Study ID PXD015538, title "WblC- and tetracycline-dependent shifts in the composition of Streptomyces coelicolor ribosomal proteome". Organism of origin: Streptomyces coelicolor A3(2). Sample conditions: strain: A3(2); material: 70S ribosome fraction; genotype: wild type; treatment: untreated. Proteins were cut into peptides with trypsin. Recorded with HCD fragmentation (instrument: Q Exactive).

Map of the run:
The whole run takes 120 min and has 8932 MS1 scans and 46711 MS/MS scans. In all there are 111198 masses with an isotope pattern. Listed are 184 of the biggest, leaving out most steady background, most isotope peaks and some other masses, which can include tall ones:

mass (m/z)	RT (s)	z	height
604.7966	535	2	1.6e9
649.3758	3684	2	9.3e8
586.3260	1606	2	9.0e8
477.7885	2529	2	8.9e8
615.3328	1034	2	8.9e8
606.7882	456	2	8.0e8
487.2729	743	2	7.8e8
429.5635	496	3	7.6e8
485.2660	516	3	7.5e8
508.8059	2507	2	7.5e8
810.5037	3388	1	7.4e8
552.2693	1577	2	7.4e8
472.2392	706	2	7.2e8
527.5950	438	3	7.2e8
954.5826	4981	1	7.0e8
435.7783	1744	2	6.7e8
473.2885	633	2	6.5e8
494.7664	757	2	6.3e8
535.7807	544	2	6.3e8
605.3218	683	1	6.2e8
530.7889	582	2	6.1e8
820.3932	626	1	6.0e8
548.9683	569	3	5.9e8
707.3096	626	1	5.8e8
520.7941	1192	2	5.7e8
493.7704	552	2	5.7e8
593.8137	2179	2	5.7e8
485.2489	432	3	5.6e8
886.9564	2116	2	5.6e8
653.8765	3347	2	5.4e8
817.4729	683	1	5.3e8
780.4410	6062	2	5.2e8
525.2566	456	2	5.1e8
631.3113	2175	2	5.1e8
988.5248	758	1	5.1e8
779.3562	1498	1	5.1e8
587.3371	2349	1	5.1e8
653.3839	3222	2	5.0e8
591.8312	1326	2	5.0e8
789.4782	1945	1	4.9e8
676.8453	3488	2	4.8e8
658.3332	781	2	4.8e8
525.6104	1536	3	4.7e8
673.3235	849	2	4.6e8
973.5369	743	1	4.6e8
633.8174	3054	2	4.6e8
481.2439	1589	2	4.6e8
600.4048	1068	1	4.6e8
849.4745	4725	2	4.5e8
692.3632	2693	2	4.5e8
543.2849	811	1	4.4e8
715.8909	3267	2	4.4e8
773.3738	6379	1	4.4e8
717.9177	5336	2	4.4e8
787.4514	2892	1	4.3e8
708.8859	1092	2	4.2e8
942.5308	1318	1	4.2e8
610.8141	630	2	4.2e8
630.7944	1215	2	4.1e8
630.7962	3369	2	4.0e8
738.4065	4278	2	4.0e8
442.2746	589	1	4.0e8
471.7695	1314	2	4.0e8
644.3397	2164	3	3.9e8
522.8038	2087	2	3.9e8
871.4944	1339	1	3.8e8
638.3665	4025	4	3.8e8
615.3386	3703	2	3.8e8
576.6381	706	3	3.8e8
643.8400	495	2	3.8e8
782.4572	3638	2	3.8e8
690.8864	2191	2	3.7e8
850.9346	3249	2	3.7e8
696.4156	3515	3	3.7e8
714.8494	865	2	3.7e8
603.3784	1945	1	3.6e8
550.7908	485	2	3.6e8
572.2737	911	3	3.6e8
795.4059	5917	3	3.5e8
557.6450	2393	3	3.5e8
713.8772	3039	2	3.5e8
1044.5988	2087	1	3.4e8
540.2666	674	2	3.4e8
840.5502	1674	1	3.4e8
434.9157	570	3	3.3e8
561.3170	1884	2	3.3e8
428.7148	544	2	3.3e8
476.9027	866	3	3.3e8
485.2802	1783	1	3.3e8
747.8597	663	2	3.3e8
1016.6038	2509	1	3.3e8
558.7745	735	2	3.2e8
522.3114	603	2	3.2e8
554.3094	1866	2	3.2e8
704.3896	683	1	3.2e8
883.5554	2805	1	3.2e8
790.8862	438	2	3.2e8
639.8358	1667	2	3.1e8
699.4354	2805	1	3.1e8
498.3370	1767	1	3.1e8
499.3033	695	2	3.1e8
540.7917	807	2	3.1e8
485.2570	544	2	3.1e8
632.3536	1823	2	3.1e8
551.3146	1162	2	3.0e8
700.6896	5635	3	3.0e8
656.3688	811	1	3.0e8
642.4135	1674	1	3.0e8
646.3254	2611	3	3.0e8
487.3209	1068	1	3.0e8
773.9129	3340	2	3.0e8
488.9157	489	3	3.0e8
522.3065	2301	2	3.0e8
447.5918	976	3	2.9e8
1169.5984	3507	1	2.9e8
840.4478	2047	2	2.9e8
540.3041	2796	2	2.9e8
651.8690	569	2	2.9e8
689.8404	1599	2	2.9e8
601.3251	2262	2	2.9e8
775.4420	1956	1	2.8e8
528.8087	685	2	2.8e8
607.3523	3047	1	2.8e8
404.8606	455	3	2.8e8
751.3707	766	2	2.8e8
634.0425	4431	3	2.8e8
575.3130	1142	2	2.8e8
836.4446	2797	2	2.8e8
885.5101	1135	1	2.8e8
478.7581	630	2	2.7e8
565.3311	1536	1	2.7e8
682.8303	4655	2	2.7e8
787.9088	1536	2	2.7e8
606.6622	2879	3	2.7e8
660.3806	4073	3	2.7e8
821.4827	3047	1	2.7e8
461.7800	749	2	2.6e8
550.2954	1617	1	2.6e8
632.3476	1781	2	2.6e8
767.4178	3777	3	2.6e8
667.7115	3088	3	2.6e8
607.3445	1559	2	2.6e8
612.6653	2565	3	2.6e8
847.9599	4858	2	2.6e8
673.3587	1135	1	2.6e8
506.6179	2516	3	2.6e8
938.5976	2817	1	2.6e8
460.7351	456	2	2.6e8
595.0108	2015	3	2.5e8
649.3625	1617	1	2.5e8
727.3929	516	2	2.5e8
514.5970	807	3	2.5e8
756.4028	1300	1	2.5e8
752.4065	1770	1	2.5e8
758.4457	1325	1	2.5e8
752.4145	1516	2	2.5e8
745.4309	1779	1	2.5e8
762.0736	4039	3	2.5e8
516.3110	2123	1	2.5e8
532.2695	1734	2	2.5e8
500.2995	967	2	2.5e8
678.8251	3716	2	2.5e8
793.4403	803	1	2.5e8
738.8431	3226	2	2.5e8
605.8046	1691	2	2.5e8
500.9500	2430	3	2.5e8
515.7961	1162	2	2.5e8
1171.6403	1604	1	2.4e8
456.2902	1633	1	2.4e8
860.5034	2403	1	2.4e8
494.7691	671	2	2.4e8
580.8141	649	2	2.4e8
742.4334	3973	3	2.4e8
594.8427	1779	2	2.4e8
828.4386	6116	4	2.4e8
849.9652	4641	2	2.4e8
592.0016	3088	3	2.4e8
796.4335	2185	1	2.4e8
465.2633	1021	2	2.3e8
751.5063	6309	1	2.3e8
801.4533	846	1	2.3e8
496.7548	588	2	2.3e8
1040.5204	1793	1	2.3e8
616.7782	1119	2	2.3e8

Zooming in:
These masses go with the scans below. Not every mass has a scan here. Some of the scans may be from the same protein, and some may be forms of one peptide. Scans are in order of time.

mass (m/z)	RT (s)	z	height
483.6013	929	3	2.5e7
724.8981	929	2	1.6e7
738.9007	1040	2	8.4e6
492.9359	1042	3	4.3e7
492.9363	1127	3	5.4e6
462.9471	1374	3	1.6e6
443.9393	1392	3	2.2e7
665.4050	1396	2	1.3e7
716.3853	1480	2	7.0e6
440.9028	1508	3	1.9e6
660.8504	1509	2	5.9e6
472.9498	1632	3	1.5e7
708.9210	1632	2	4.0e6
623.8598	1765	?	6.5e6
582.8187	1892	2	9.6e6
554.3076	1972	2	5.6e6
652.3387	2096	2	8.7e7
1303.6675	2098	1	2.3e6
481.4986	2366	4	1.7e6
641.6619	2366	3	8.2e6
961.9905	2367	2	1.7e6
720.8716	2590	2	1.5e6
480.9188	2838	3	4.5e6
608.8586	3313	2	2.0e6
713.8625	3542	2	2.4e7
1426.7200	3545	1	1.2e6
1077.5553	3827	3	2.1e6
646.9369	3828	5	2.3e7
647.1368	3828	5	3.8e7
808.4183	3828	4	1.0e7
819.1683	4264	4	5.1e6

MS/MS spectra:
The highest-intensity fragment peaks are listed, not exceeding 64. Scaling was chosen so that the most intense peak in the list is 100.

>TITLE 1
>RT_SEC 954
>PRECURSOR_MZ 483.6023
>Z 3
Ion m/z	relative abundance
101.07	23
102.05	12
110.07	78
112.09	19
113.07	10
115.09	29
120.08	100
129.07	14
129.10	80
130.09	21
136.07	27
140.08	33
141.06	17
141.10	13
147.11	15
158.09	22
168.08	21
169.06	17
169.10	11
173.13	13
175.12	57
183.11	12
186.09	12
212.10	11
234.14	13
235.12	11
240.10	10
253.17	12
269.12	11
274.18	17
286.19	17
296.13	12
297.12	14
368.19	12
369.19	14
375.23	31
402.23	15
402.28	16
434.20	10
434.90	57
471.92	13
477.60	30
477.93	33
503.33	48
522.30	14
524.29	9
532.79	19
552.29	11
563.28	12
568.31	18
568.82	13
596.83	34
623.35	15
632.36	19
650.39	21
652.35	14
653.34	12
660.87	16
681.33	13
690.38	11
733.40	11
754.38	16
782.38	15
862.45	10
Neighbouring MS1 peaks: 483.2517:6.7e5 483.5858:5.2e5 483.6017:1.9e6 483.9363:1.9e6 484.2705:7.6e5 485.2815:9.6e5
Identified fragments: {"y1": 147.11, "y3": 402.28, "y4": 503.33, "y5": 650.39, "y11²⁺": 632.36, "y12²⁺": 660.87, "b2": 186.09, "y1-H2O": 129.10, "y1-NH3": 130.09, "y2-NH3": 286.19, "y11-H2O²⁺": 623.35, "b2-H2O": 168.08, "b2-NH3": 169.06, "b3-NH3": 240.10, "b4-H2O": 296.13, "b4-NH3": 297.12, "b6-NH3": 552.29, "b7-NH3": 681.33, "b8-NH3": 782.38, "a1": 101.07, "a2": 158.09, "prec-H2O³⁺": 477.60, "prec-NH3³⁺": 477.93, "immonium E": 102.05, "immonium R-NH3": 112.09, "immonium F": 120.08}
Interpretation: QGAGVRETFTVRK 99%
From: Large ribosomal subunit protein bL19 (rplS, P0A477)

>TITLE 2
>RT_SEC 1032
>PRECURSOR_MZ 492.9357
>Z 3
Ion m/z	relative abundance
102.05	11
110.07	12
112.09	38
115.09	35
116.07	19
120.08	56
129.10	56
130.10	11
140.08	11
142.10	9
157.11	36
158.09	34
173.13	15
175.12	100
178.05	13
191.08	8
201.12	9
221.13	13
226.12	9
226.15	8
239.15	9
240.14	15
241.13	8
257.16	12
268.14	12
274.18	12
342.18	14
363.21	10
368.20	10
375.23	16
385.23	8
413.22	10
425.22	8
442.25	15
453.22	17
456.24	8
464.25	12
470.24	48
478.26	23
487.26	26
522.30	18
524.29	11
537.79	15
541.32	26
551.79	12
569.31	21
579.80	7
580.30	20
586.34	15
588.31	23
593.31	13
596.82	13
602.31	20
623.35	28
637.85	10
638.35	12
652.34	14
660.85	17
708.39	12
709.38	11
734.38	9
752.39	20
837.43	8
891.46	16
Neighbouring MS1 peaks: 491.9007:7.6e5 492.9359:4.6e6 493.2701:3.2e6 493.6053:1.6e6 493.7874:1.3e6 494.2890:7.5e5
Identified fragments: {"y1": 175.12, "y2": 274.18, "y3": 375.23, "y4": 522.30, "y5": 623.35, "y6": 752.39, "y11²⁺": 596.82, "y12²⁺": 660.85, "b3": 342.18, "b4": 413.22, "b5": 470.24, "b6": 569.31, "b7²⁺": 363.21, "b9²⁺": 478.26, "b10²⁺": 551.79, "b11²⁺": 602.31, "y1-H2O": 157.11, "y1-NH3": 158.09, "y2-NH3": 257.16, "y6-H2O": 734.38, "y7-NH3": 891.46, "y11-NH3²⁺": 588.31, "b2-NH3": 268.14, "b5-NH3": 453.22, "b7-NH3": 708.39, "b8-NH3": 837.43, "b11-H2O²⁺": 593.31, "a4": 385.23, "a5": 442.25, "a6": 541.32, "prec-NH3³⁺": 487.26, "int TV-CO": 173.13, "int TV": 201.12, "immonium E": 102.05, "immonium R-NH3": 112.09, "immonium F": 120.08}
Interpretation: RQGAGVRETFTVR 99%
From: Large ribosomal subunit protein bL19 (rplS, P0A477)

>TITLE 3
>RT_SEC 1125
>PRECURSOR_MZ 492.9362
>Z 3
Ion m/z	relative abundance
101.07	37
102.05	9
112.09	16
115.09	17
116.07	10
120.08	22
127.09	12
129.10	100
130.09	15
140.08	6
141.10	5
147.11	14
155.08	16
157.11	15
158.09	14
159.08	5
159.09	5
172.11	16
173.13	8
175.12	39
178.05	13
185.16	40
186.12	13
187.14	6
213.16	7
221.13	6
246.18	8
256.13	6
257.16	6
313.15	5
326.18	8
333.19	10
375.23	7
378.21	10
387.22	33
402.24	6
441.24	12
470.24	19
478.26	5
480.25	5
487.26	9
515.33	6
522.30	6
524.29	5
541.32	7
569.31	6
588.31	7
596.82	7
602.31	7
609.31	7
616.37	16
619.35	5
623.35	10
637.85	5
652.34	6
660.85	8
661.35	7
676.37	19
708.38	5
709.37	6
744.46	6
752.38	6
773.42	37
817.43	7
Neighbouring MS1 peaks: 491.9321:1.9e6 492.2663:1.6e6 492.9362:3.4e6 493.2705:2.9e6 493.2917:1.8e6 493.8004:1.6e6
Same precursor as scan 2, but 2 min later. Recurring here: that scan's b11²⁺, y1, y3, y4, y5, y6, y11²⁺ and y12²⁺.
Identified fragments: {"y1": 175.12, "y3": 375.23, "y4": 522.30, "y5": 623.35, "y6": 752.38, "y11²⁺": 596.82, "y12²⁺": 660.85, "b5": 470.24, "b6": 569.31, "b9²⁺": 478.26, "b11²⁺": 602.31, "y1-H2O": 157.11, "y1-NH3": 158.09, "y2-NH3": 257.16, "y12-NH3²⁺": 652.34, "b7-NH3": 708.38, "prec-NH3³⁺": 487.26, "immonium Q": 101.07, "immonium E": 102.05, "immonium R-NH3": 112.09, "immonium F": 120.08}
Interpretation: RQGAGVRETFTVR 99%
From: Large ribosomal subunit protein bL19 (rplS, P0A477)

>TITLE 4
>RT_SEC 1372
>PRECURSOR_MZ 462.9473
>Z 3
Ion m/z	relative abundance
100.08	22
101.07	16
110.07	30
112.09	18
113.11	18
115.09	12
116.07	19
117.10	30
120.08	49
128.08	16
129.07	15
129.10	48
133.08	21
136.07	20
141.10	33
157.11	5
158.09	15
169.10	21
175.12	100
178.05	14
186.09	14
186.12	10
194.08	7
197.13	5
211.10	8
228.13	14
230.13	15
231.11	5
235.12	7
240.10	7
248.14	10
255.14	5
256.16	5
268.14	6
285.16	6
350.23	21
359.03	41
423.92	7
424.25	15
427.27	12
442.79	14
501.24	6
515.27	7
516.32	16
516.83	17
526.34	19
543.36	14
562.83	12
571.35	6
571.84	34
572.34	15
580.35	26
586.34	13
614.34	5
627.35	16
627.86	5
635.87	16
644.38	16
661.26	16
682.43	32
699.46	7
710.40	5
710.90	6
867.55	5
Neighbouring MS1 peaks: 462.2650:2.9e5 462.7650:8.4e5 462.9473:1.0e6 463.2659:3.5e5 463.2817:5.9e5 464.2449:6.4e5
Identified fragments: {"y1": 175.12, "y6": 699.46, "y6²⁺": 350.23, "y7²⁺": 442.79, "y8²⁺": 516.32, "y9²⁺": 580.35, "y10²⁺": 644.38, "b2": 228.13, "y1-H2O": 157.11, "y1-NH3": 158.09, "y3-NH3": 427.27, "y4-NH3": 526.34, "y6-NH3": 682.43, "y7-NH3": 867.55, "y10-NH3²⁺": 635.87, "b2-NH3": 211.10, "int GVV": 256.16, "immonium Q": 101.07, "immonium R-NH3": 112.09, "immonium F": 120.08, "y8²⁺ isotope": 516.83}
Interpretation: VQQFK(+57.02)GVVIRR 75%
From: Large ribosomal subunit protein bL19 (rplS, P0A477), if the peptide is right

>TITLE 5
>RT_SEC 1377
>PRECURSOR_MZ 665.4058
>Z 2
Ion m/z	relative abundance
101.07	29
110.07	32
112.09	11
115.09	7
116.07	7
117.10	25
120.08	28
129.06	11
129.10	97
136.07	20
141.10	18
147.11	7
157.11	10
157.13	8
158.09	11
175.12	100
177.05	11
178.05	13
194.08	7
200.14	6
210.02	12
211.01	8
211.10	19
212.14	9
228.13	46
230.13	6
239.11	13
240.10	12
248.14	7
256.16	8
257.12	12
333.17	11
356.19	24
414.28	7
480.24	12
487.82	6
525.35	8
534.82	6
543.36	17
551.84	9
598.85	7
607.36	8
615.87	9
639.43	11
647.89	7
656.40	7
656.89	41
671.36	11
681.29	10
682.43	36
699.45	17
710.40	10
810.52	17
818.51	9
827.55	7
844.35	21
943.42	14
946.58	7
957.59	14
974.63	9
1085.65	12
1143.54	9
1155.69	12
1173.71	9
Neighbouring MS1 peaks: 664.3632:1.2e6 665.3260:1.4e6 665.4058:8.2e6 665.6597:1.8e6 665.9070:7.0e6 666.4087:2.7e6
Identified fragments: {"y1": 175.12, "y6": 699.45, "y7": 827.55, "y7²⁺": 414.28, "y8": 974.63, "y8²⁺": 487.82, "y9²⁺": 551.84, "y10²⁺": 615.87, "b2": 228.13, "b3": 356.19, "b10": 1155.69, "y1-H2O": 157.11, "y1-NH3": 158.09, "y6-NH3": 682.43, "y7-NH3": 810.52, "y8-NH3": 957.59, "y9-NH3": 1085.65, "y10-NH3²⁺": 607.36, "b2-NH3": 211.10, "b6-NH3": 671.36, "a2": 200.14, "prec-H2O²⁺": 656.40, "prec-NH3²⁺": 656.89, "int GVV": 256.16, "int QQ": 257.12, "immonium Q": 101.07, "immonium R-NH3": 112.09, "immonium F": 120.08}
Interpretation: VQQFKGVVIRR 99%
From: Large ribosomal subunit protein bL19 (rplS, P0A477)

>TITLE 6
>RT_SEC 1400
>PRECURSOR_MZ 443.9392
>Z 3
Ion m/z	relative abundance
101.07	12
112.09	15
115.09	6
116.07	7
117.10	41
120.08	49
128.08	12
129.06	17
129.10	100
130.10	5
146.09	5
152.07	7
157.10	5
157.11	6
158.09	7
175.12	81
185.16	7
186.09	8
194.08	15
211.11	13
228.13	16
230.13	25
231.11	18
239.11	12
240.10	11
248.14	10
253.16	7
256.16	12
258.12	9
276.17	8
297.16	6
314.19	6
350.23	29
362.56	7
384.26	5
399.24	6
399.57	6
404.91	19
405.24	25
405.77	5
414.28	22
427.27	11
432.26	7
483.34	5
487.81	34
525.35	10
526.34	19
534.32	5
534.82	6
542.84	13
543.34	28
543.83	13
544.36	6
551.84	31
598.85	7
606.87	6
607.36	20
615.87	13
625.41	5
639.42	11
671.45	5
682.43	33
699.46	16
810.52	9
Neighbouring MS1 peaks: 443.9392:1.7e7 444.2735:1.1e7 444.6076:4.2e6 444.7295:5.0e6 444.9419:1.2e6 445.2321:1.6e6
Same neutral mass as scan 5, in a different charge state and at about the same time. Recurring here: scan 5's b2, y1, y6, y7²⁺, y8²⁺, y9²⁺ and y10²⁺.
Identified fragments: {"y1": 175.12, "y6": 699.46, "y6²⁺": 350.23, "y7²⁺": 414.28, "y8²⁺": 487.81, "y9²⁺": 551.84, "y10²⁺": 615.87, "b2": 228.13, "y1-H2O": 157.11, "y1-NH3": 158.09, "y2-NH3": 314.19, "y3-NH3": 427.27, "y4-NH3": 526.34, "y5-NH3": 625.41, "y6-NH3": 682.43, "y7-NH3": 810.52, "y7-NH3²⁺": 405.77, "y10-NH3²⁺": 607.36, "b2-NH3": 211.11, "int GV-CO": 129.10, "int GV": 157.10, "int GVV": 256.16, "int FK": 276.17, "int FKGV": 432.26, "immonium Q": 101.07, "immonium R-NH3": 112.09, "immonium F": 120.08}
Interpretation: VQQFKGVVIRR 99%
From: Large ribosomal subunit protein bL19 (rplS, P0A477)

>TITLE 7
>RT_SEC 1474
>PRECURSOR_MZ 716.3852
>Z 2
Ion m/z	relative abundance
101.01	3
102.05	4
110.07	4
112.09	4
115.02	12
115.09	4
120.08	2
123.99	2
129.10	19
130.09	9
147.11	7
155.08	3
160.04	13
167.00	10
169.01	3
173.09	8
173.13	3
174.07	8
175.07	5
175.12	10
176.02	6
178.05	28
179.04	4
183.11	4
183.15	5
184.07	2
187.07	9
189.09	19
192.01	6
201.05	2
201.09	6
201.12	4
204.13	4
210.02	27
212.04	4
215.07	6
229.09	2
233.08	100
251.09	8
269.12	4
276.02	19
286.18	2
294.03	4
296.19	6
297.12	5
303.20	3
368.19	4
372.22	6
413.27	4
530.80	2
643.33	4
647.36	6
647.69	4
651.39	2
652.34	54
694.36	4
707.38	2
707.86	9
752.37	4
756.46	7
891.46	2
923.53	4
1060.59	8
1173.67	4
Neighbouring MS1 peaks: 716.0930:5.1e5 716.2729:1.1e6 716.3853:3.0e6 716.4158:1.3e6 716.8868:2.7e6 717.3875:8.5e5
Identified fragments: {"y1": 147.11, "b4": 297.12, "b12²⁺": 643.33, "y1-H2O": 129.10, "y1-NH3": 130.09, "y2-NH3": 286.18, "a4": 269.12, "prec-H2O²⁺": 707.38, "prec-NH3²⁺": 707.86, "immonium E": 102.05, "immonium R-NH3": 112.09, "immonium F": 120.08}
Interpretation: (-17.03)-QGAGVRETFTVRK 60%
From: Large ribosomal subunit protein bL19 (rplS, P0A477), if the peptide is right

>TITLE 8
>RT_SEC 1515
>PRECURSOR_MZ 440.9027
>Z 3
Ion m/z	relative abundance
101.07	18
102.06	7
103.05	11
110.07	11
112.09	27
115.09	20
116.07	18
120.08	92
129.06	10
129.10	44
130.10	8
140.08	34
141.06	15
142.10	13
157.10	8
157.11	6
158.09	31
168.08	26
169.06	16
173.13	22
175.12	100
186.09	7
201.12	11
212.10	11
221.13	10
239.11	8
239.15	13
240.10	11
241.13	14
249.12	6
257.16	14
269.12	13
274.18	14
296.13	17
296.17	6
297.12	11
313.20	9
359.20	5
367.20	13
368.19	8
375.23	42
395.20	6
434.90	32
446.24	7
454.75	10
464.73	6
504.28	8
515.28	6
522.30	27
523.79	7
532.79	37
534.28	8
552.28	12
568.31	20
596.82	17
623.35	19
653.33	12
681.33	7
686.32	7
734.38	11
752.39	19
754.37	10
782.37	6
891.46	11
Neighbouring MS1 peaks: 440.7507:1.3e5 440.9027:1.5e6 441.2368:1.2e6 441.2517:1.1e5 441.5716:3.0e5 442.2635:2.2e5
Relative to scan 1, this peptide measures about 128.10 Da lighter. Recurring here: scan 1's b2. Moved by the same mass, divided by the ion's charge: that scan's y3 to 274.18 (y2 here), y4 to 375.23 (y3 here), y5 to 522.30 (y4 here), y11²⁺ to 568.31 (y10²⁺ here), y12²⁺ to 596.82 (y11²⁺ here).
Identified fragments: {"y1": 175.12, "y2": 274.18, "y3": 375.23, "y4": 522.30, "y5": 623.35, "y6": 752.39, "y7²⁺": 454.75, "y8²⁺": 504.28, "y9²⁺": 532.79, "y10²⁺": 568.31, "y11²⁺": 596.82, "b2": 186.09, "y1-H2O": 157.11, "y2-NH3": 257.16, "y6-H2O": 734.38, "y6-NH3²⁺": 368.19, "y7-NH3": 891.46, "y7-NH3²⁺": 446.24, "y9-H2O²⁺": 523.79, "b2-H2O": 168.08, "b2-NH3": 169.06, "b3-H2O": 239.11, "b3-NH3": 240.10, "b4-H2O": 296.13, "b4-NH3": 297.12, "b5-H2O": 395.20, "b6-NH3": 552.28, "b7-NH3": 681.33, "b8-NH3": 782.37, "b9-H2O²⁺": 464.73, "a1": 101.07, "a2": 158.09, "prec-H2O³⁺": 434.90, "int GA": 129.06, "int GV-CO": 129.10, "int GV": 157.10, "int TV-CO": 173.13, "int TV": 201.12, "int TF-CO": 221.13, "int TF": 249.12, "int GVR": 313.20, "immonium E": 102.06, "immonium R-NH3": 112.09, "immonium F": 120.08}
Interpretation: QGAGVRETFTVR 99%
From: Large ribosomal subunit protein bL19 (rplS, P0A477)

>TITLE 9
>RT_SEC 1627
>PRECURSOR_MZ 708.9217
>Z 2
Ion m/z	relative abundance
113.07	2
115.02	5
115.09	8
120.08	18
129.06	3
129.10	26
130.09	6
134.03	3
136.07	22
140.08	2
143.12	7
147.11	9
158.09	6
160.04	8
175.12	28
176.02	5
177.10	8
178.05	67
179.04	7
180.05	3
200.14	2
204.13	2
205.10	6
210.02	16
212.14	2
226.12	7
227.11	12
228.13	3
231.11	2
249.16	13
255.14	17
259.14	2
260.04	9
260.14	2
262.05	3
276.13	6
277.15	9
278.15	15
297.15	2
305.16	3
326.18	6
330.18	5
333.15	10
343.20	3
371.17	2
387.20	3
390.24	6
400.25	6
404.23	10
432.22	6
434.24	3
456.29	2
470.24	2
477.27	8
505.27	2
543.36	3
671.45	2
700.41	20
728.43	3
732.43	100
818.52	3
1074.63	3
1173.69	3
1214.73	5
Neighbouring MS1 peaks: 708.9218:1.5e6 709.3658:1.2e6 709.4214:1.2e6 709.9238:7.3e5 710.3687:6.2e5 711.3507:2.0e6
Identified fragments: {"y1": 175.12, "y5": 543.36, "y6": 671.45, "y7": 818.52, "y9": 1074.63, "y10": 1173.69, "b3": 343.20, "y1-NH3": 158.09, "b2-NH3": 227.11, "b3-NH3": 326.18, "prec-NH3²⁺": 700.41, "immonium F": 120.08}
Interpretation: SRVQQFKGVVIR 99%
From: Large ribosomal subunit protein bL19 (rplS, P0A477)

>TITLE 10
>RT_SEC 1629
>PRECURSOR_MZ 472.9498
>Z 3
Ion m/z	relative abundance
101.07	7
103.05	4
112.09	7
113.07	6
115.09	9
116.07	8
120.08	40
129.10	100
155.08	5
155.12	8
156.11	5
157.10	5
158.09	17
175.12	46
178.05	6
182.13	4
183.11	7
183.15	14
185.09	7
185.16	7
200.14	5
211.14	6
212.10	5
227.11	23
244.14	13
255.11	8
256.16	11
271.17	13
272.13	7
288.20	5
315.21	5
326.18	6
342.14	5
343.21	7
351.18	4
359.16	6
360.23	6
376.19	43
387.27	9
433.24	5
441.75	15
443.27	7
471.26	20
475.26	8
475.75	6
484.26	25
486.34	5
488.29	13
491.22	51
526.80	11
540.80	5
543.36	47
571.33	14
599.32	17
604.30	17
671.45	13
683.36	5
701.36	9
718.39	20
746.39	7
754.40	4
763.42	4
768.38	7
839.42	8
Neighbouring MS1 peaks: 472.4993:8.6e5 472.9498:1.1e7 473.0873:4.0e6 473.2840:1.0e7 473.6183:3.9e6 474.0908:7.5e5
The same neutral mass as scan 9, at another charge and at about the same time. Recurring here: scan 9's b3, y1, y5 and y6.
Identified fragments: {"y1": 175.12, "y2": 288.20, "y3": 387.27, "y4": 486.34, "y5": 543.36, "y6": 671.45, "b2": 244.14, "b3": 343.21, "b4": 471.26, "b5": 599.32, "b6": 746.39, "y1-NH3": 158.09, "y2-NH3": 271.17, "b2-NH3": 227.11, "b3-NH3": 326.18, "a3": 315.21, "a4": 443.27, "a5": 571.33, "a6": 718.39, "int GVV": 256.16, "immonium Q": 101.07, "immonium R-NH3": 112.09, "immonium F": 120.08}
Interpretation: SRVQQFKGVVIR 99%
From: Large ribosomal subunit protein bL19 (rplS, P0A477)

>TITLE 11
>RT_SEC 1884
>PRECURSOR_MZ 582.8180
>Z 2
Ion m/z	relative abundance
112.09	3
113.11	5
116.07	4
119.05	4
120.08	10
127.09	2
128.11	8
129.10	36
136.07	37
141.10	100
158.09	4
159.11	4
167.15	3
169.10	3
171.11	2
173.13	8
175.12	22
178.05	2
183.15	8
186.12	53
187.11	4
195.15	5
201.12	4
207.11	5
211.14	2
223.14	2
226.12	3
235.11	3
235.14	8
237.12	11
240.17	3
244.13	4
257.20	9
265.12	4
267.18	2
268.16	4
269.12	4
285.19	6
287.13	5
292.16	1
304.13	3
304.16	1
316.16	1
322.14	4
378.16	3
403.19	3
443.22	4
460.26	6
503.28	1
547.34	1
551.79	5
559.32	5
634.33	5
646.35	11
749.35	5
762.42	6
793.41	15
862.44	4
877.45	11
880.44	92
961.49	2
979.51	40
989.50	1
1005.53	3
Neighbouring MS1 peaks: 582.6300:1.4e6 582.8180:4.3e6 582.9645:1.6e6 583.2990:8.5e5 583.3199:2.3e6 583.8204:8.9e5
Identified fragments: {"y1": 175.12, "y2": 304.16, "y5": 559.32, "y6": 646.35, "y7": 793.41, "y8": 880.44, "y9": 979.51, "b2": 285.19, "y1-NH3": 158.09, "y2-NH3": 287.13, "y4-NH3": 443.22, "y8-H2O": 862.44, "y9-H2O": 961.49, "b2-H2O": 267.18, "b2-NH3": 268.16, "a2": 257.20, "int SVG-H2O": 226.12, "int SVG": 244.13, "int SFS-H2O": 304.13, "int SFS": 322.14, "immonium R-NH3": 112.09, "immonium F": 120.08}
Interpretation: K(+57.02)VSFSVGVER 50% / (+57.02)-KVSFSVGVER 40%
From: Large ribosomal subunit protein bL19 (rplS, P0A477)

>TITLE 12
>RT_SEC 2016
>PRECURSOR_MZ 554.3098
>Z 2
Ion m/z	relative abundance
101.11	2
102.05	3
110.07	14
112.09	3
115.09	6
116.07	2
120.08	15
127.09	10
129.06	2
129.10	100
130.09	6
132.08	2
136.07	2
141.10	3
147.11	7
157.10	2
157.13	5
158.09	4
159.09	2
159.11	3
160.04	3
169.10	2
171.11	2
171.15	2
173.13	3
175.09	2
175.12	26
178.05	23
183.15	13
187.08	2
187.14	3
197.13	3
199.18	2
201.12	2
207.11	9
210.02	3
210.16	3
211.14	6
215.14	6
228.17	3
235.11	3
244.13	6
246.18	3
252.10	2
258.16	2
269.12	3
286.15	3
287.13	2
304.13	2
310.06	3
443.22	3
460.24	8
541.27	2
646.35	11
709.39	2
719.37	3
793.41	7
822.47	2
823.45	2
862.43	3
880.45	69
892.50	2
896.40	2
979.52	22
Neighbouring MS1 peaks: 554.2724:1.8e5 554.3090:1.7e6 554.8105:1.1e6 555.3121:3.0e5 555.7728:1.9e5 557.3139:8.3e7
Identified fragments: {"y1": 175.12, "y4": 460.24, "y6": 646.35, "y7": 793.41, "y8": 880.45, "y9": 979.52, "b2": 228.17, "y1-NH3": 158.09, "y2-H2O": 286.15, "y2-NH3": 287.13, "y4-NH3": 443.22, "y8-H2O": 862.43, "b2-H2O": 210.16, "b2-NH3": 211.14, "a1": 101.11, "int SVG": 244.13, "immonium E": 102.05, "immonium R-NH3": 112.09, "immonium F": 120.08}
Interpretation: KVSFSVGVER 99%
From: Large ribosomal subunit protein bL19 (rplS, P0A477)

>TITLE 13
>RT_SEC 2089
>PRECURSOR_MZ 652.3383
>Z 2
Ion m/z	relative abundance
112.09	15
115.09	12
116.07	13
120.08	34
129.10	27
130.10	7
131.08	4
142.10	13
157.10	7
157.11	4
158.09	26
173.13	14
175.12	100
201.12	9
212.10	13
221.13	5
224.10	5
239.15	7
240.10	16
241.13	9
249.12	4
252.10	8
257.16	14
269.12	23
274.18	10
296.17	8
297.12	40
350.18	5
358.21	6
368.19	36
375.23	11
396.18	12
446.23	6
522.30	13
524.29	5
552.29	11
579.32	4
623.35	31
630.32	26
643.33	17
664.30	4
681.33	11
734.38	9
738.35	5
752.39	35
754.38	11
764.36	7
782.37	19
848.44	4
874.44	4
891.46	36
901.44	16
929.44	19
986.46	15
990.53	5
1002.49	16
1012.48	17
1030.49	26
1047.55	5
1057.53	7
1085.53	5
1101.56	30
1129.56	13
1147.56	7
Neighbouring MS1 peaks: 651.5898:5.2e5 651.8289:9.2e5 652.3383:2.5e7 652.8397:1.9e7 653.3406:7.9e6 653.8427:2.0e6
Compared with scan 8, this peptide measures about 17.02 Da lighter. Recurring here: that scan's y1, y2, y3, y4, y5 and y6.
Identified fragments: {"y1": 175.12, "y2": 274.18, "y3": 375.23, "y4": 522.30, "y5": 623.35, "y6": 752.39, "b3": 240.10, "b4": 297.12, "b5": 396.18, "b6": 552.29, "b7": 681.33, "b8": 782.37, "b9": 929.44, "b10": 1030.49, "b11": 1129.56, "y1-H2O": 157.11, "y1-NH3": 158.09, "y2-NH3": 257.16, "y3-NH3": 358.21, "y6-H2O": 734.38, "y7-NH3": 891.46, "y7-NH3²⁺": 446.23, "y8-NH3": 990.53, "y9-NH3": 1047.55, "b7-NH3": 664.30, "b8-H2O": 764.36, "b10-H2O": 1012.48, "a3": 212.10, "a4": 269.12, "a5": 368.19, "a6": 524.29, "a8": 754.38, "a9": 901.44, "a10": 1002.49, "a11": 1101.56, "prec-H2O²⁺": 643.33, "int GV-CO": 129.10, "int GV": 157.10, "int TV-CO": 173.13, "int TV": 201.12, "int TF-CO": 221.13, "int TF": 249.12, "immonium R-NH3": 112.09, "immonium F": 120.08}
Interpretation: (-17.03)-QGAGVRETFTVR 99%
From: Large ribosomal subunit protein bL19 (rplS, P0A477)

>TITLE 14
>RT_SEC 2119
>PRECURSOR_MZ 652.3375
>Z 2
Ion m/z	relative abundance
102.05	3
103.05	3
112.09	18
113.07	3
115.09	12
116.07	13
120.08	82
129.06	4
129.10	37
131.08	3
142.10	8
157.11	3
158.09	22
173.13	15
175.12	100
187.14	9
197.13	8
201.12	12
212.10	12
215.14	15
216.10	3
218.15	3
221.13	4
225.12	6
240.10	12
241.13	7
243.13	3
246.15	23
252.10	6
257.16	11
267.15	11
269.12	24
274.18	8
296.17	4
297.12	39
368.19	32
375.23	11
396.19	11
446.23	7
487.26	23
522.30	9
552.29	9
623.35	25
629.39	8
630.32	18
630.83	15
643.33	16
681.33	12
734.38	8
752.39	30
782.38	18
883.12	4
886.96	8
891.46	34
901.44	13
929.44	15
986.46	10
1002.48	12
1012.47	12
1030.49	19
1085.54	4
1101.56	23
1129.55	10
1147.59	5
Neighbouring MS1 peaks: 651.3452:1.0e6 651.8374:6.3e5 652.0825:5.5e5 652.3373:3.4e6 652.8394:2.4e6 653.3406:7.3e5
The same precursor as scan 13. Shared peaks include that scan's b10, b11, y1, y2, y3, y4, y5 and y6.
Identified fragments: {"y1": 175.12, "y2": 274.18, "y3": 375.23, "y4": 522.30, "y5": 623.35, "y6": 752.39, "b3": 240.10, "b4": 297.12, "b5": 396.19, "b6": 552.29, "b7": 681.33, "b8": 782.38, "b9": 929.44, "b10": 1030.49, "b11": 1129.55, "y1-H2O": 157.11, "y1-NH3": 158.09, "y2-NH3": 257.16, "y6-H2O": 734.38, "y6-NH3²⁺": 368.19, "y7-NH3": 891.46, "y7-NH3²⁺": 446.23, "b10-H2O": 1012.47, "a3": 212.10, "a4": 269.12, "a9": 901.44, "a11": 1101.56, "prec-H2O²⁺": 643.33, "int GA": 129.06, "int TV-CO": 173.13, "int TV": 201.12, "immonium E": 102.05, "immonium R-NH3": 112.09, "immonium F": 120.08}
Interpretation: (-17.03)-QGAGVRETFTVR 99%
From: Large ribosomal subunit protein bL19 (rplS, P0A477)

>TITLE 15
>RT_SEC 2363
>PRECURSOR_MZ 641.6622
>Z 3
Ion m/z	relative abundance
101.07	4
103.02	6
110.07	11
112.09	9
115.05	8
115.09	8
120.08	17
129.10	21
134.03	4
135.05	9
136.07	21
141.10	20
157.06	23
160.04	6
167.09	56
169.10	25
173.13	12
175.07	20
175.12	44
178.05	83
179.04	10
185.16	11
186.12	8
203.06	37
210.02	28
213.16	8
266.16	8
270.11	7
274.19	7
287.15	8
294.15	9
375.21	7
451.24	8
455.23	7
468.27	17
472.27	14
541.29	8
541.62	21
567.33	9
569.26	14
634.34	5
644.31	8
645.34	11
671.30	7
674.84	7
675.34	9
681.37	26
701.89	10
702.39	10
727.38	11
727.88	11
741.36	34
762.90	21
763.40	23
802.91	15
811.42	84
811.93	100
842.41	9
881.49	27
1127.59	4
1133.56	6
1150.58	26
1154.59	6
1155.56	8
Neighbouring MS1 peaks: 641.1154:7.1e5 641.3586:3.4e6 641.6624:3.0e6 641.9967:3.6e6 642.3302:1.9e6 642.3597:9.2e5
Identified fragments: {"y1": 175.12, "y2": 274.19, "y3": 468.27, "y4": 567.33, "y5": 681.37, "y7": 881.49, "y10": 1150.58, "y12²⁺": 727.38, "y13²⁺": 762.90, "y14²⁺": 811.42, "y14³⁺": 541.29, "b2": 203.06, "y3-NH3": 451.24, "y10-NH3": 1133.56, "y14-NH3²⁺": 802.91, "a2": 175.07, "int PGD": 270.11, "int AFR": 375.21, "int PAFR": 472.27, "immonium H": 110.07, "immonium R-NH3": 112.09, "immonium F": 120.08, "y12²⁺ isotope": 727.88, "y13²⁺ isotope": 763.40, "y14²⁺ isotope": 811.93}
Interpretation: SDVPAFRPGDTVNVH(+57.02)VR 90%
From: Large ribosomal subunit protein bL19 (rplS, P0A477)

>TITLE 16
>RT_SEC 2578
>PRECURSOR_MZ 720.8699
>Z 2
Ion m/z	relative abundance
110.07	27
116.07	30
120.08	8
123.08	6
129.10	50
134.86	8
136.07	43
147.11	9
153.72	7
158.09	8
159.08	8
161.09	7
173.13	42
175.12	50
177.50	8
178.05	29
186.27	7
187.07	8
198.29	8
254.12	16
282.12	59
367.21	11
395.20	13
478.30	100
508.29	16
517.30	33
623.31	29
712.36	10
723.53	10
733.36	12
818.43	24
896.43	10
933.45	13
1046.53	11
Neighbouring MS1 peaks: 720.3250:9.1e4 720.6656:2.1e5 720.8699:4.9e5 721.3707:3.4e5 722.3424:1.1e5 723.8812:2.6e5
Identified fragments: {"y1": 175.12, "y5": 517.30, "y8": 818.43, "y9": 933.45, "y10": 1046.53, "b2": 282.12, "b3": 395.20, "b4": 508.29, "b5": 623.31, "y1-NH3": 158.09, "a2": 254.12, "a3": 367.21, "prec-NH3²⁺": 712.36, "int AS": 159.08, "int DA": 187.07, "immonium H": 110.07}
Interpretation: SH(+57.02)LLDSVDAASLR 40% / (+57.02)-SHLLDSVDAASLR 35%
From: Large ribosomal subunit protein bL19 (rplS, P0A477), if the peptide is right

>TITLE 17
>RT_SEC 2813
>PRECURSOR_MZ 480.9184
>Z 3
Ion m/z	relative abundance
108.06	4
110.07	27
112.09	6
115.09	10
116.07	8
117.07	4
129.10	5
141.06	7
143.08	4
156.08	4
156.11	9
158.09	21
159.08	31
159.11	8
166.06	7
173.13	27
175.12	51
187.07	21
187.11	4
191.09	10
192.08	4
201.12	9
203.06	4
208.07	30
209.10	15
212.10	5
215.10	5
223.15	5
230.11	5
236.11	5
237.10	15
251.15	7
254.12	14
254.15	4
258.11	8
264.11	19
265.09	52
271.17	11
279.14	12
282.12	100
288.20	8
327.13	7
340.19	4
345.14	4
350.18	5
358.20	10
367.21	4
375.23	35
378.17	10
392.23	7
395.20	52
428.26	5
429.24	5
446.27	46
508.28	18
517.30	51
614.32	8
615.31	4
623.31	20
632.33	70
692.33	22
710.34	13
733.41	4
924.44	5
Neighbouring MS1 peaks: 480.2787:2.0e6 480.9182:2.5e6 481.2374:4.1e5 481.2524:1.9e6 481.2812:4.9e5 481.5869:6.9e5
Identified fragments: {"y1": 175.12, "y2": 288.20, "y3": 375.23, "y4": 446.27, "y5": 517.30, "y6": 632.33, "b2": 282.12, "b3": 395.20, "b4": 508.28, "b5": 623.31, "b6": 710.34, "b8": 924.44, "y1-NH3": 158.09, "y2-NH3": 271.17, "y3-NH3": 358.20, "y4-H2O": 428.26, "y4-NH3": 429.24, "y6-H2O": 614.32, "y6-NH3": 615.31, "b2-H2O": 264.11, "b6-H2O": 692.33, "a1": 117.07, "a2": 254.12, "a3": 367.21, "int AA-CO": 115.09, "int AS-H2O": 141.06, "int AA": 143.08, "int AS": 159.08, "int SV-CO": 159.11, "int SL-CO": 173.13, "int DA": 187.07, "int SV": 187.11, "int SL": 201.12, "int DS": 203.06, "int AAS-H2O": 212.10, "int VD": 215.10, "int HL-CO": 223.15, "int AAS": 230.11, "int HL": 251.15, "int DAA": 258.11, "int DAAS": 345.14, "immonium H": 110.07, "immonium R-NH3": 112.09}
Interpretation: (+57.02)-SHLLDSVDAASLR 65% / SH(+57.02)LLDSVDAASLR 10%
From: Large ribosomal subunit protein bL19 (rplS, P0A477), if the peptide is right

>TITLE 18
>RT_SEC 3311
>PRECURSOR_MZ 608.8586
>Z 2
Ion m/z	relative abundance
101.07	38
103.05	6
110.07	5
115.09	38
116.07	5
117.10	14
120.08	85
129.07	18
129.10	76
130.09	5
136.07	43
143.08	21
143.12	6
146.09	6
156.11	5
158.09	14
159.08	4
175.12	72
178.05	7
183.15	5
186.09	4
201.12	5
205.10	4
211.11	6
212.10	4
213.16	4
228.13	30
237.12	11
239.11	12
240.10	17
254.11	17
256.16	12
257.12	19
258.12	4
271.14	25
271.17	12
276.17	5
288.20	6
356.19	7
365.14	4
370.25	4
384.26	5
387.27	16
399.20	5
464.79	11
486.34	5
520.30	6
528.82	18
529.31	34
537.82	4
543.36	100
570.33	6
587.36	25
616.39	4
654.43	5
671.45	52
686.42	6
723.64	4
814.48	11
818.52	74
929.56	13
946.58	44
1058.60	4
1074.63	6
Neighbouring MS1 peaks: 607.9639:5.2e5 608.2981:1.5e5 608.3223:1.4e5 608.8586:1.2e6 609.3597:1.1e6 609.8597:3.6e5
Compared with scan 10, this peptide measures about 200.12 Da lighter. The peaks in common include that scan's y1, y2, y3, y4, y5 and y6. Moved by the same mass: scan 10's b3 to 143.08 (b1 here), b4 to 271.14 (b2 here), b5 to 399.20 (b3 here).
Identified fragments: {"y1": 175.12, "y2": 288.20, "y3": 387.27, "y4": 486.34, "y5": 543.36, "y6": 671.45, "y7": 818.52, "y8": 946.58, "y9": 1074.63, "y9²⁺": 537.82, "b1": 143.08, "b2": 271.14, "b3": 399.20, "y1-NH3": 158.09, "y2-NH3": 271.17, "y3-NH3": 370.25, "y6-NH3": 654.43, "y8-NH3": 929.56, "y9-NH3²⁺": 529.31, "b2-NH3": 254.11, "a1": 115.09, "int VI": 213.16, "int GVV": 256.16, "int QQ": 257.12, "int FK": 276.17, "int KGVV": 384.26, "immonium Q": 101.07, "immonium F": 120.08}
Interpretation: (+43.01)-VQQFKGVVIR 90%
From: Large ribosomal subunit protein bL19 (rplS, P0A477)

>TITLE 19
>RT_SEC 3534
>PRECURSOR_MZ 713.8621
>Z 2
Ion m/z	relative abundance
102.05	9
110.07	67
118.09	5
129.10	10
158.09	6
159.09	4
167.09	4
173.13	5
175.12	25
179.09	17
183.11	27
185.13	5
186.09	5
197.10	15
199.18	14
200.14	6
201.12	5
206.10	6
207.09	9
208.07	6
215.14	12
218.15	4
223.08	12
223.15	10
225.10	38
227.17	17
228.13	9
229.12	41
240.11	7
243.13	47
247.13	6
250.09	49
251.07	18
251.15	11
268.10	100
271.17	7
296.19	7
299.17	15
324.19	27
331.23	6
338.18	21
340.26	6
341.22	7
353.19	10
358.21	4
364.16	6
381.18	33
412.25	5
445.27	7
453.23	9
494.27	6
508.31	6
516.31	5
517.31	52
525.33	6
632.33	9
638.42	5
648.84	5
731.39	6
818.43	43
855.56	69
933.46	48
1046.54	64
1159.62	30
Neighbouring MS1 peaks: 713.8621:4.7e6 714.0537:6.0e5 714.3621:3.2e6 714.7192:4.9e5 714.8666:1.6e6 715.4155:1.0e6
Identified fragments: {"y1": 175.12, "y5": 517.31, "y6": 632.33, "y7": 731.39, "y8": 818.43, "y9": 933.46, "y10": 1046.54, "y11": 1159.62, "y12²⁺": 648.84, "b2": 268.10, "b3": 381.18, "b4": 494.27, "y1-NH3": 158.09, "y2-NH3": 271.17, "y3-NH3": 358.21, "b2-H2O": 250.09, "a2": 240.11, "a3": 353.19, "int SL-CO": 173.13, "int SL-H2O": 183.11, "int LL-CO": 199.18, "int SL": 201.12, "int HL-CO": 223.15, "int LL": 227.17, "int LD": 229.12, "int HL": 251.15, "immonium H": 110.07}
Interpretation: (+43.01)-SHLLDSVDAASLR 90%
From: Large ribosomal subunit protein bL19 (rplS, P0A477)

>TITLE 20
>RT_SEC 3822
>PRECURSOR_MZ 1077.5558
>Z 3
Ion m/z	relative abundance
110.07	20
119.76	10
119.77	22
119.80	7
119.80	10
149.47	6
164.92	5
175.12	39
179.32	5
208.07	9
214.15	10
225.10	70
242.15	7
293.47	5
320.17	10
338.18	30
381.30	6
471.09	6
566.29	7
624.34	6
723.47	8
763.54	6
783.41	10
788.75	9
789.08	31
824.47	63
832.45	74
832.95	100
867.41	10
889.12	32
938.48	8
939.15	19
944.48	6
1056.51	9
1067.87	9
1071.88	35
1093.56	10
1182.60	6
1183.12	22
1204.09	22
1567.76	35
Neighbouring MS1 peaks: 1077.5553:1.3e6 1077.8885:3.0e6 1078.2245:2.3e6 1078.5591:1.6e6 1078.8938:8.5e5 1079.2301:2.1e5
Identified fragments: {"y1": 175.12, "y7": 824.47, "y10": 1093.56, "y15²⁺": 832.45, "b2": 225.10, "b3": 338.18, "b5": 566.29, "b8": 867.41, "b15": 1567.76, "b23²⁺": 1204.09, "b3-H2O": 320.17, "prec-NH3³⁺": 1071.88, "immonium H": 110.07, "y15²⁺ isotope": 832.95}
Interpretation: SHLLDSVDAASLRSDVPAFRPGDTVNVHVR 90%
From: Large ribosomal subunit protein bL19 (rplS, P0A477)

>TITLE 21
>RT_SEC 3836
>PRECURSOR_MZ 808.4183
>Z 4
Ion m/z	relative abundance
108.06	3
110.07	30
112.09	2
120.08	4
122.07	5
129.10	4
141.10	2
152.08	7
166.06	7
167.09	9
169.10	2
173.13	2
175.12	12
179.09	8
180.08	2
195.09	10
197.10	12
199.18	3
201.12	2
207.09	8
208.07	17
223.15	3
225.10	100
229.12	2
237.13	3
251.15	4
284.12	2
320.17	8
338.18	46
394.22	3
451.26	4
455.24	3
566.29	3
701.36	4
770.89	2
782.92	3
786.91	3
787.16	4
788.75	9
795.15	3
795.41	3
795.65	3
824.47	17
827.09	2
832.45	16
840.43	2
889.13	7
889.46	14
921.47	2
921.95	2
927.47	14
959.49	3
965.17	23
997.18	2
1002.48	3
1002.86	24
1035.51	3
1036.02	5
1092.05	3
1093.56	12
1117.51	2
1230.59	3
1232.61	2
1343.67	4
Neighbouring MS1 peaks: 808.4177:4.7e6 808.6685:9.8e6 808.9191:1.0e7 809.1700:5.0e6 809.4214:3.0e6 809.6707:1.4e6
The same neutral mass as scan 20, in a different charge state and at about the same time. Recurring here: that scan's b2, b3, b5, y1, y7, y10 and y15²⁺.
Identified fragments: {"y1": 175.12, "y7": 824.47, "y10": 1093.56, "y14²⁺": 782.92, "y15²⁺": 832.45, "y22³⁺": 788.75, "y23³⁺": 827.09, "y25³⁺": 889.13, "y26³⁺": 927.47, "y27³⁺": 965.17, "y28³⁺": 1002.86, "b2": 225.10, "b3": 338.18, "b4": 451.26, "b5": 566.29, "y3-NH3": 394.22, "b2-H2O": 207.09, "b3-H2O": 320.17, "a2": 197.10, "int PA-CO": 141.10, "int PA": 169.10, "int SL-CO": 173.13, "int SL": 201.12, "int HL-CO": 223.15, "int LD": 229.12, "int VH": 237.13, "int HL": 251.15, "immonium H": 110.07, "immonium R-NH3": 112.09, "immonium F": 120.08, "y25³⁺ isotope": 889.46}
Interpretation: SHLLDSVDAASLRSDVPAFRPGDTVNVHVR 90%
From: Large ribosomal subunit protein bL19 (rplS, P0A477)

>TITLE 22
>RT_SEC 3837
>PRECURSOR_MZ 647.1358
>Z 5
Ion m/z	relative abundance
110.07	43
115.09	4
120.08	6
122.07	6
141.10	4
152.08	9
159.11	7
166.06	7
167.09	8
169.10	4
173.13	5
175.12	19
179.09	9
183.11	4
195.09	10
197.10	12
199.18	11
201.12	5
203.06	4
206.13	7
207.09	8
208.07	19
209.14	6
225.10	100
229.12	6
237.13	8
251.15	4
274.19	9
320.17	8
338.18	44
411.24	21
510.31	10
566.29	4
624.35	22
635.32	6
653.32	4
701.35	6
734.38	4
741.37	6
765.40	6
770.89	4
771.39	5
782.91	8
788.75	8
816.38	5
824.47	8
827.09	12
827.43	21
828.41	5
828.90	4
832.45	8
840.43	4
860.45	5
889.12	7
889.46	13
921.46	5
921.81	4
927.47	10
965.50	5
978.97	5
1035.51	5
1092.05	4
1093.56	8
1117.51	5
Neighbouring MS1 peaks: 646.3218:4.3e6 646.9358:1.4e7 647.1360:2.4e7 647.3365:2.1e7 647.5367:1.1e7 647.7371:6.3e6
Identified fragments: {"y1": 175.12, "y2": 274.19, "y3": 411.24, "y3²⁺": 206.13, "y4": 510.31, "y5": 624.35, "y7": 824.47, "y10": 1093.56, "y13²⁺": 734.38, "y14²⁺": 782.91, "y15²⁺": 832.45, "y22³⁺": 788.75, "y23³⁺": 827.09, "y25³⁺": 889.12, "y26³⁺": 927.47, "b2": 225.10, "b3": 338.18, "b5": 566.29, "b6": 653.32, "b2-H2O": 207.09, "b3-H2O": 320.17, "b6-H2O": 635.32, "a2": 197.10, "int PA-CO": 141.10, "int PA": 169.10, "int SL-CO": 173.13, "int SL-H2O": 183.11, "int SL": 201.12, "int DS": 203.06, "int VH-CO": 209.14, "int LD": 229.12, "int VH": 237.13, "int HL": 251.15, "immonium H": 110.07, "immonium F": 120.08, "y23³⁺ isotope": 827.43, "y25³⁺ isotope": 889.46}
Interpretation: SHLLDSVDAASLRSDVPAFRPGDTVNVHVR isolated at M+1 99%
From: Large ribosomal subunit protein bL19 (rplS, P0A477)

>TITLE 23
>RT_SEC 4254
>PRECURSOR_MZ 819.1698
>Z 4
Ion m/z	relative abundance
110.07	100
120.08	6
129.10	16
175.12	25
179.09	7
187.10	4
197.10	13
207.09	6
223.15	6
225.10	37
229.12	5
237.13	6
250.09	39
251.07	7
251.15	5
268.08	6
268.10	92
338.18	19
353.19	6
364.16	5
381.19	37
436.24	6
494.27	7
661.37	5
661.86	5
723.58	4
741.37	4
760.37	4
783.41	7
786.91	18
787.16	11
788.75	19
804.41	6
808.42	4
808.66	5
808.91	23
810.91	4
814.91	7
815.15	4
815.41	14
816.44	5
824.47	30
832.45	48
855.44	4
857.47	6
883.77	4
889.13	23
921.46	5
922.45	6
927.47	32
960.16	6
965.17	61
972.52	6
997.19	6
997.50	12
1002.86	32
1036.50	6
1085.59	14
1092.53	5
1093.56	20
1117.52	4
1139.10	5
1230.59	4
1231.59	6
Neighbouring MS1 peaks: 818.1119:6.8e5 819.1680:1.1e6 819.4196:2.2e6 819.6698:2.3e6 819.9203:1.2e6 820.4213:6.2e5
Identified fragments: {"y1": 175.12, "y7": 824.47, "y10": 1093.56, "y15²⁺": 832.45, "y22³⁺": 788.75, "y25³⁺": 889.13, "y26³⁺": 927.47, "y27³⁺": 965.17, "y28³⁺": 1002.86, "b2": 268.10, "b3": 381.19, "b4": 494.27, "b16²⁺": 855.44, "b2-H2O": 250.09, "a3": 353.19, "prec-NH3⁴⁺": 814.91, "int SV": 187.10, "int HL-CO": 223.15, "int LD": 229.12, "int VH": 237.13, "int HL": 251.15, "immonium H": 110.07, "immonium F": 120.08}
Interpretation: (+43.01)-SHLLDSVDAASLRSDVPAFRPGDTVNVHVR 40%
From: Large ribosomal subunit protein bL19 (rplS, P0A477), if the peptide is right

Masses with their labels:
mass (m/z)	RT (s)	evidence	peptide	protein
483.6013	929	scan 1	QGAGVRETFTVRK	rplS
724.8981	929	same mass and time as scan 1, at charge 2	QGAGVRETFTVRK	rplS
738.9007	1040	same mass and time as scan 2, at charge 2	RQGAGVRETFTVR	rplS
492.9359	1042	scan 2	RQGAGVRETFTVR	rplS
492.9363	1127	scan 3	RQGAGVRETFTVR	rplS
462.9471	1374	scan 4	VQQFK(+57.02)GVVIRR (uncertain)	rplS, if the peptide is right
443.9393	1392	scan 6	VQQFKGVVIRR	rplS
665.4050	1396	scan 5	VQQFKGVVIRR	rplS
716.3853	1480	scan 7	(-17.03)-QGAGVRETFTVRK (uncertain)	rplS, if the peptide is right
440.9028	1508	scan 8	QGAGVRETFTVR	rplS
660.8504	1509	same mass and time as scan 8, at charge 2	QGAGVRETFTVR	rplS
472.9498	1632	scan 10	SRVQQFKGVVIR	rplS
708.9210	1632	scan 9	SRVQQFKGVVIR	rplS
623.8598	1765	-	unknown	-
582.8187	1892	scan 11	K(+57.02)VSFSVGVER (site uncertain)	rplS
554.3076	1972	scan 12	KVSFSVGVER	rplS
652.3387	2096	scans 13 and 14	(-17.03)-QGAGVRETFTVR	rplS
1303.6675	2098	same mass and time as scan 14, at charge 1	(-17.03)-QGAGVRETFTVR	rplS
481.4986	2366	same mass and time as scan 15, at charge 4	SDVPAFRPGDTVNVH(+57.02)VR	rplS
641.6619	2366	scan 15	SDVPAFRPGDTVNVH(+57.02)VR	rplS
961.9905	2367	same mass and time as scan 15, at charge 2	SDVPAFRPGDTVNVH(+57.02)VR	rplS
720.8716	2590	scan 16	SH(+57.02)LLDSVDAASLR (only a guess)	rplS, if the peptide is right
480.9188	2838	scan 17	(+57.02)-SHLLDSVDAASLR (uncertain)	rplS, if the peptide is right
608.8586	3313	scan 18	(+43.01)-VQQFKGVVIR	rplS
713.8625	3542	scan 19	(+43.01)-SHLLDSVDAASLR	rplS
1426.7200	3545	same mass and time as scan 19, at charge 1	(+43.01)-SHLLDSVDAASLR	rplS
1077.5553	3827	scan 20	SHLLDSVDAASLRSDVPAFRPGDTVNVHVR	rplS
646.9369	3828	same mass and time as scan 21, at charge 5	SHLLDSVDAASLRSDVPAFRPGDTVNVHVR	rplS
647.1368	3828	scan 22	SHLLDSVDAASLRSDVPAFRPGDTVNVHVR isolated at M+1	rplS
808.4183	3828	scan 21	SHLLDSVDAASLRSDVPAFRPGDTVNVHVR	rplS
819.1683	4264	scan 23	(+43.01)-SHLLDSVDAASLRSDVPAFRPGDTVNVHVR (only a guess)	rplS, if the peptide is right

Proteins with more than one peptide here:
- Scans 1, 2, 3, 5, 6, 8, 9, 10, 11, 12, 13, 14, 15, 18, 19, 20, 21 and 22: 10 peptides of Large ribosomal subunit protein bL19 (rplS, P0A477). These scans cover residues 2-31 and 38-72 of its 116 residues. Scans 4, 7, 16, 17 and 23 may belong here too.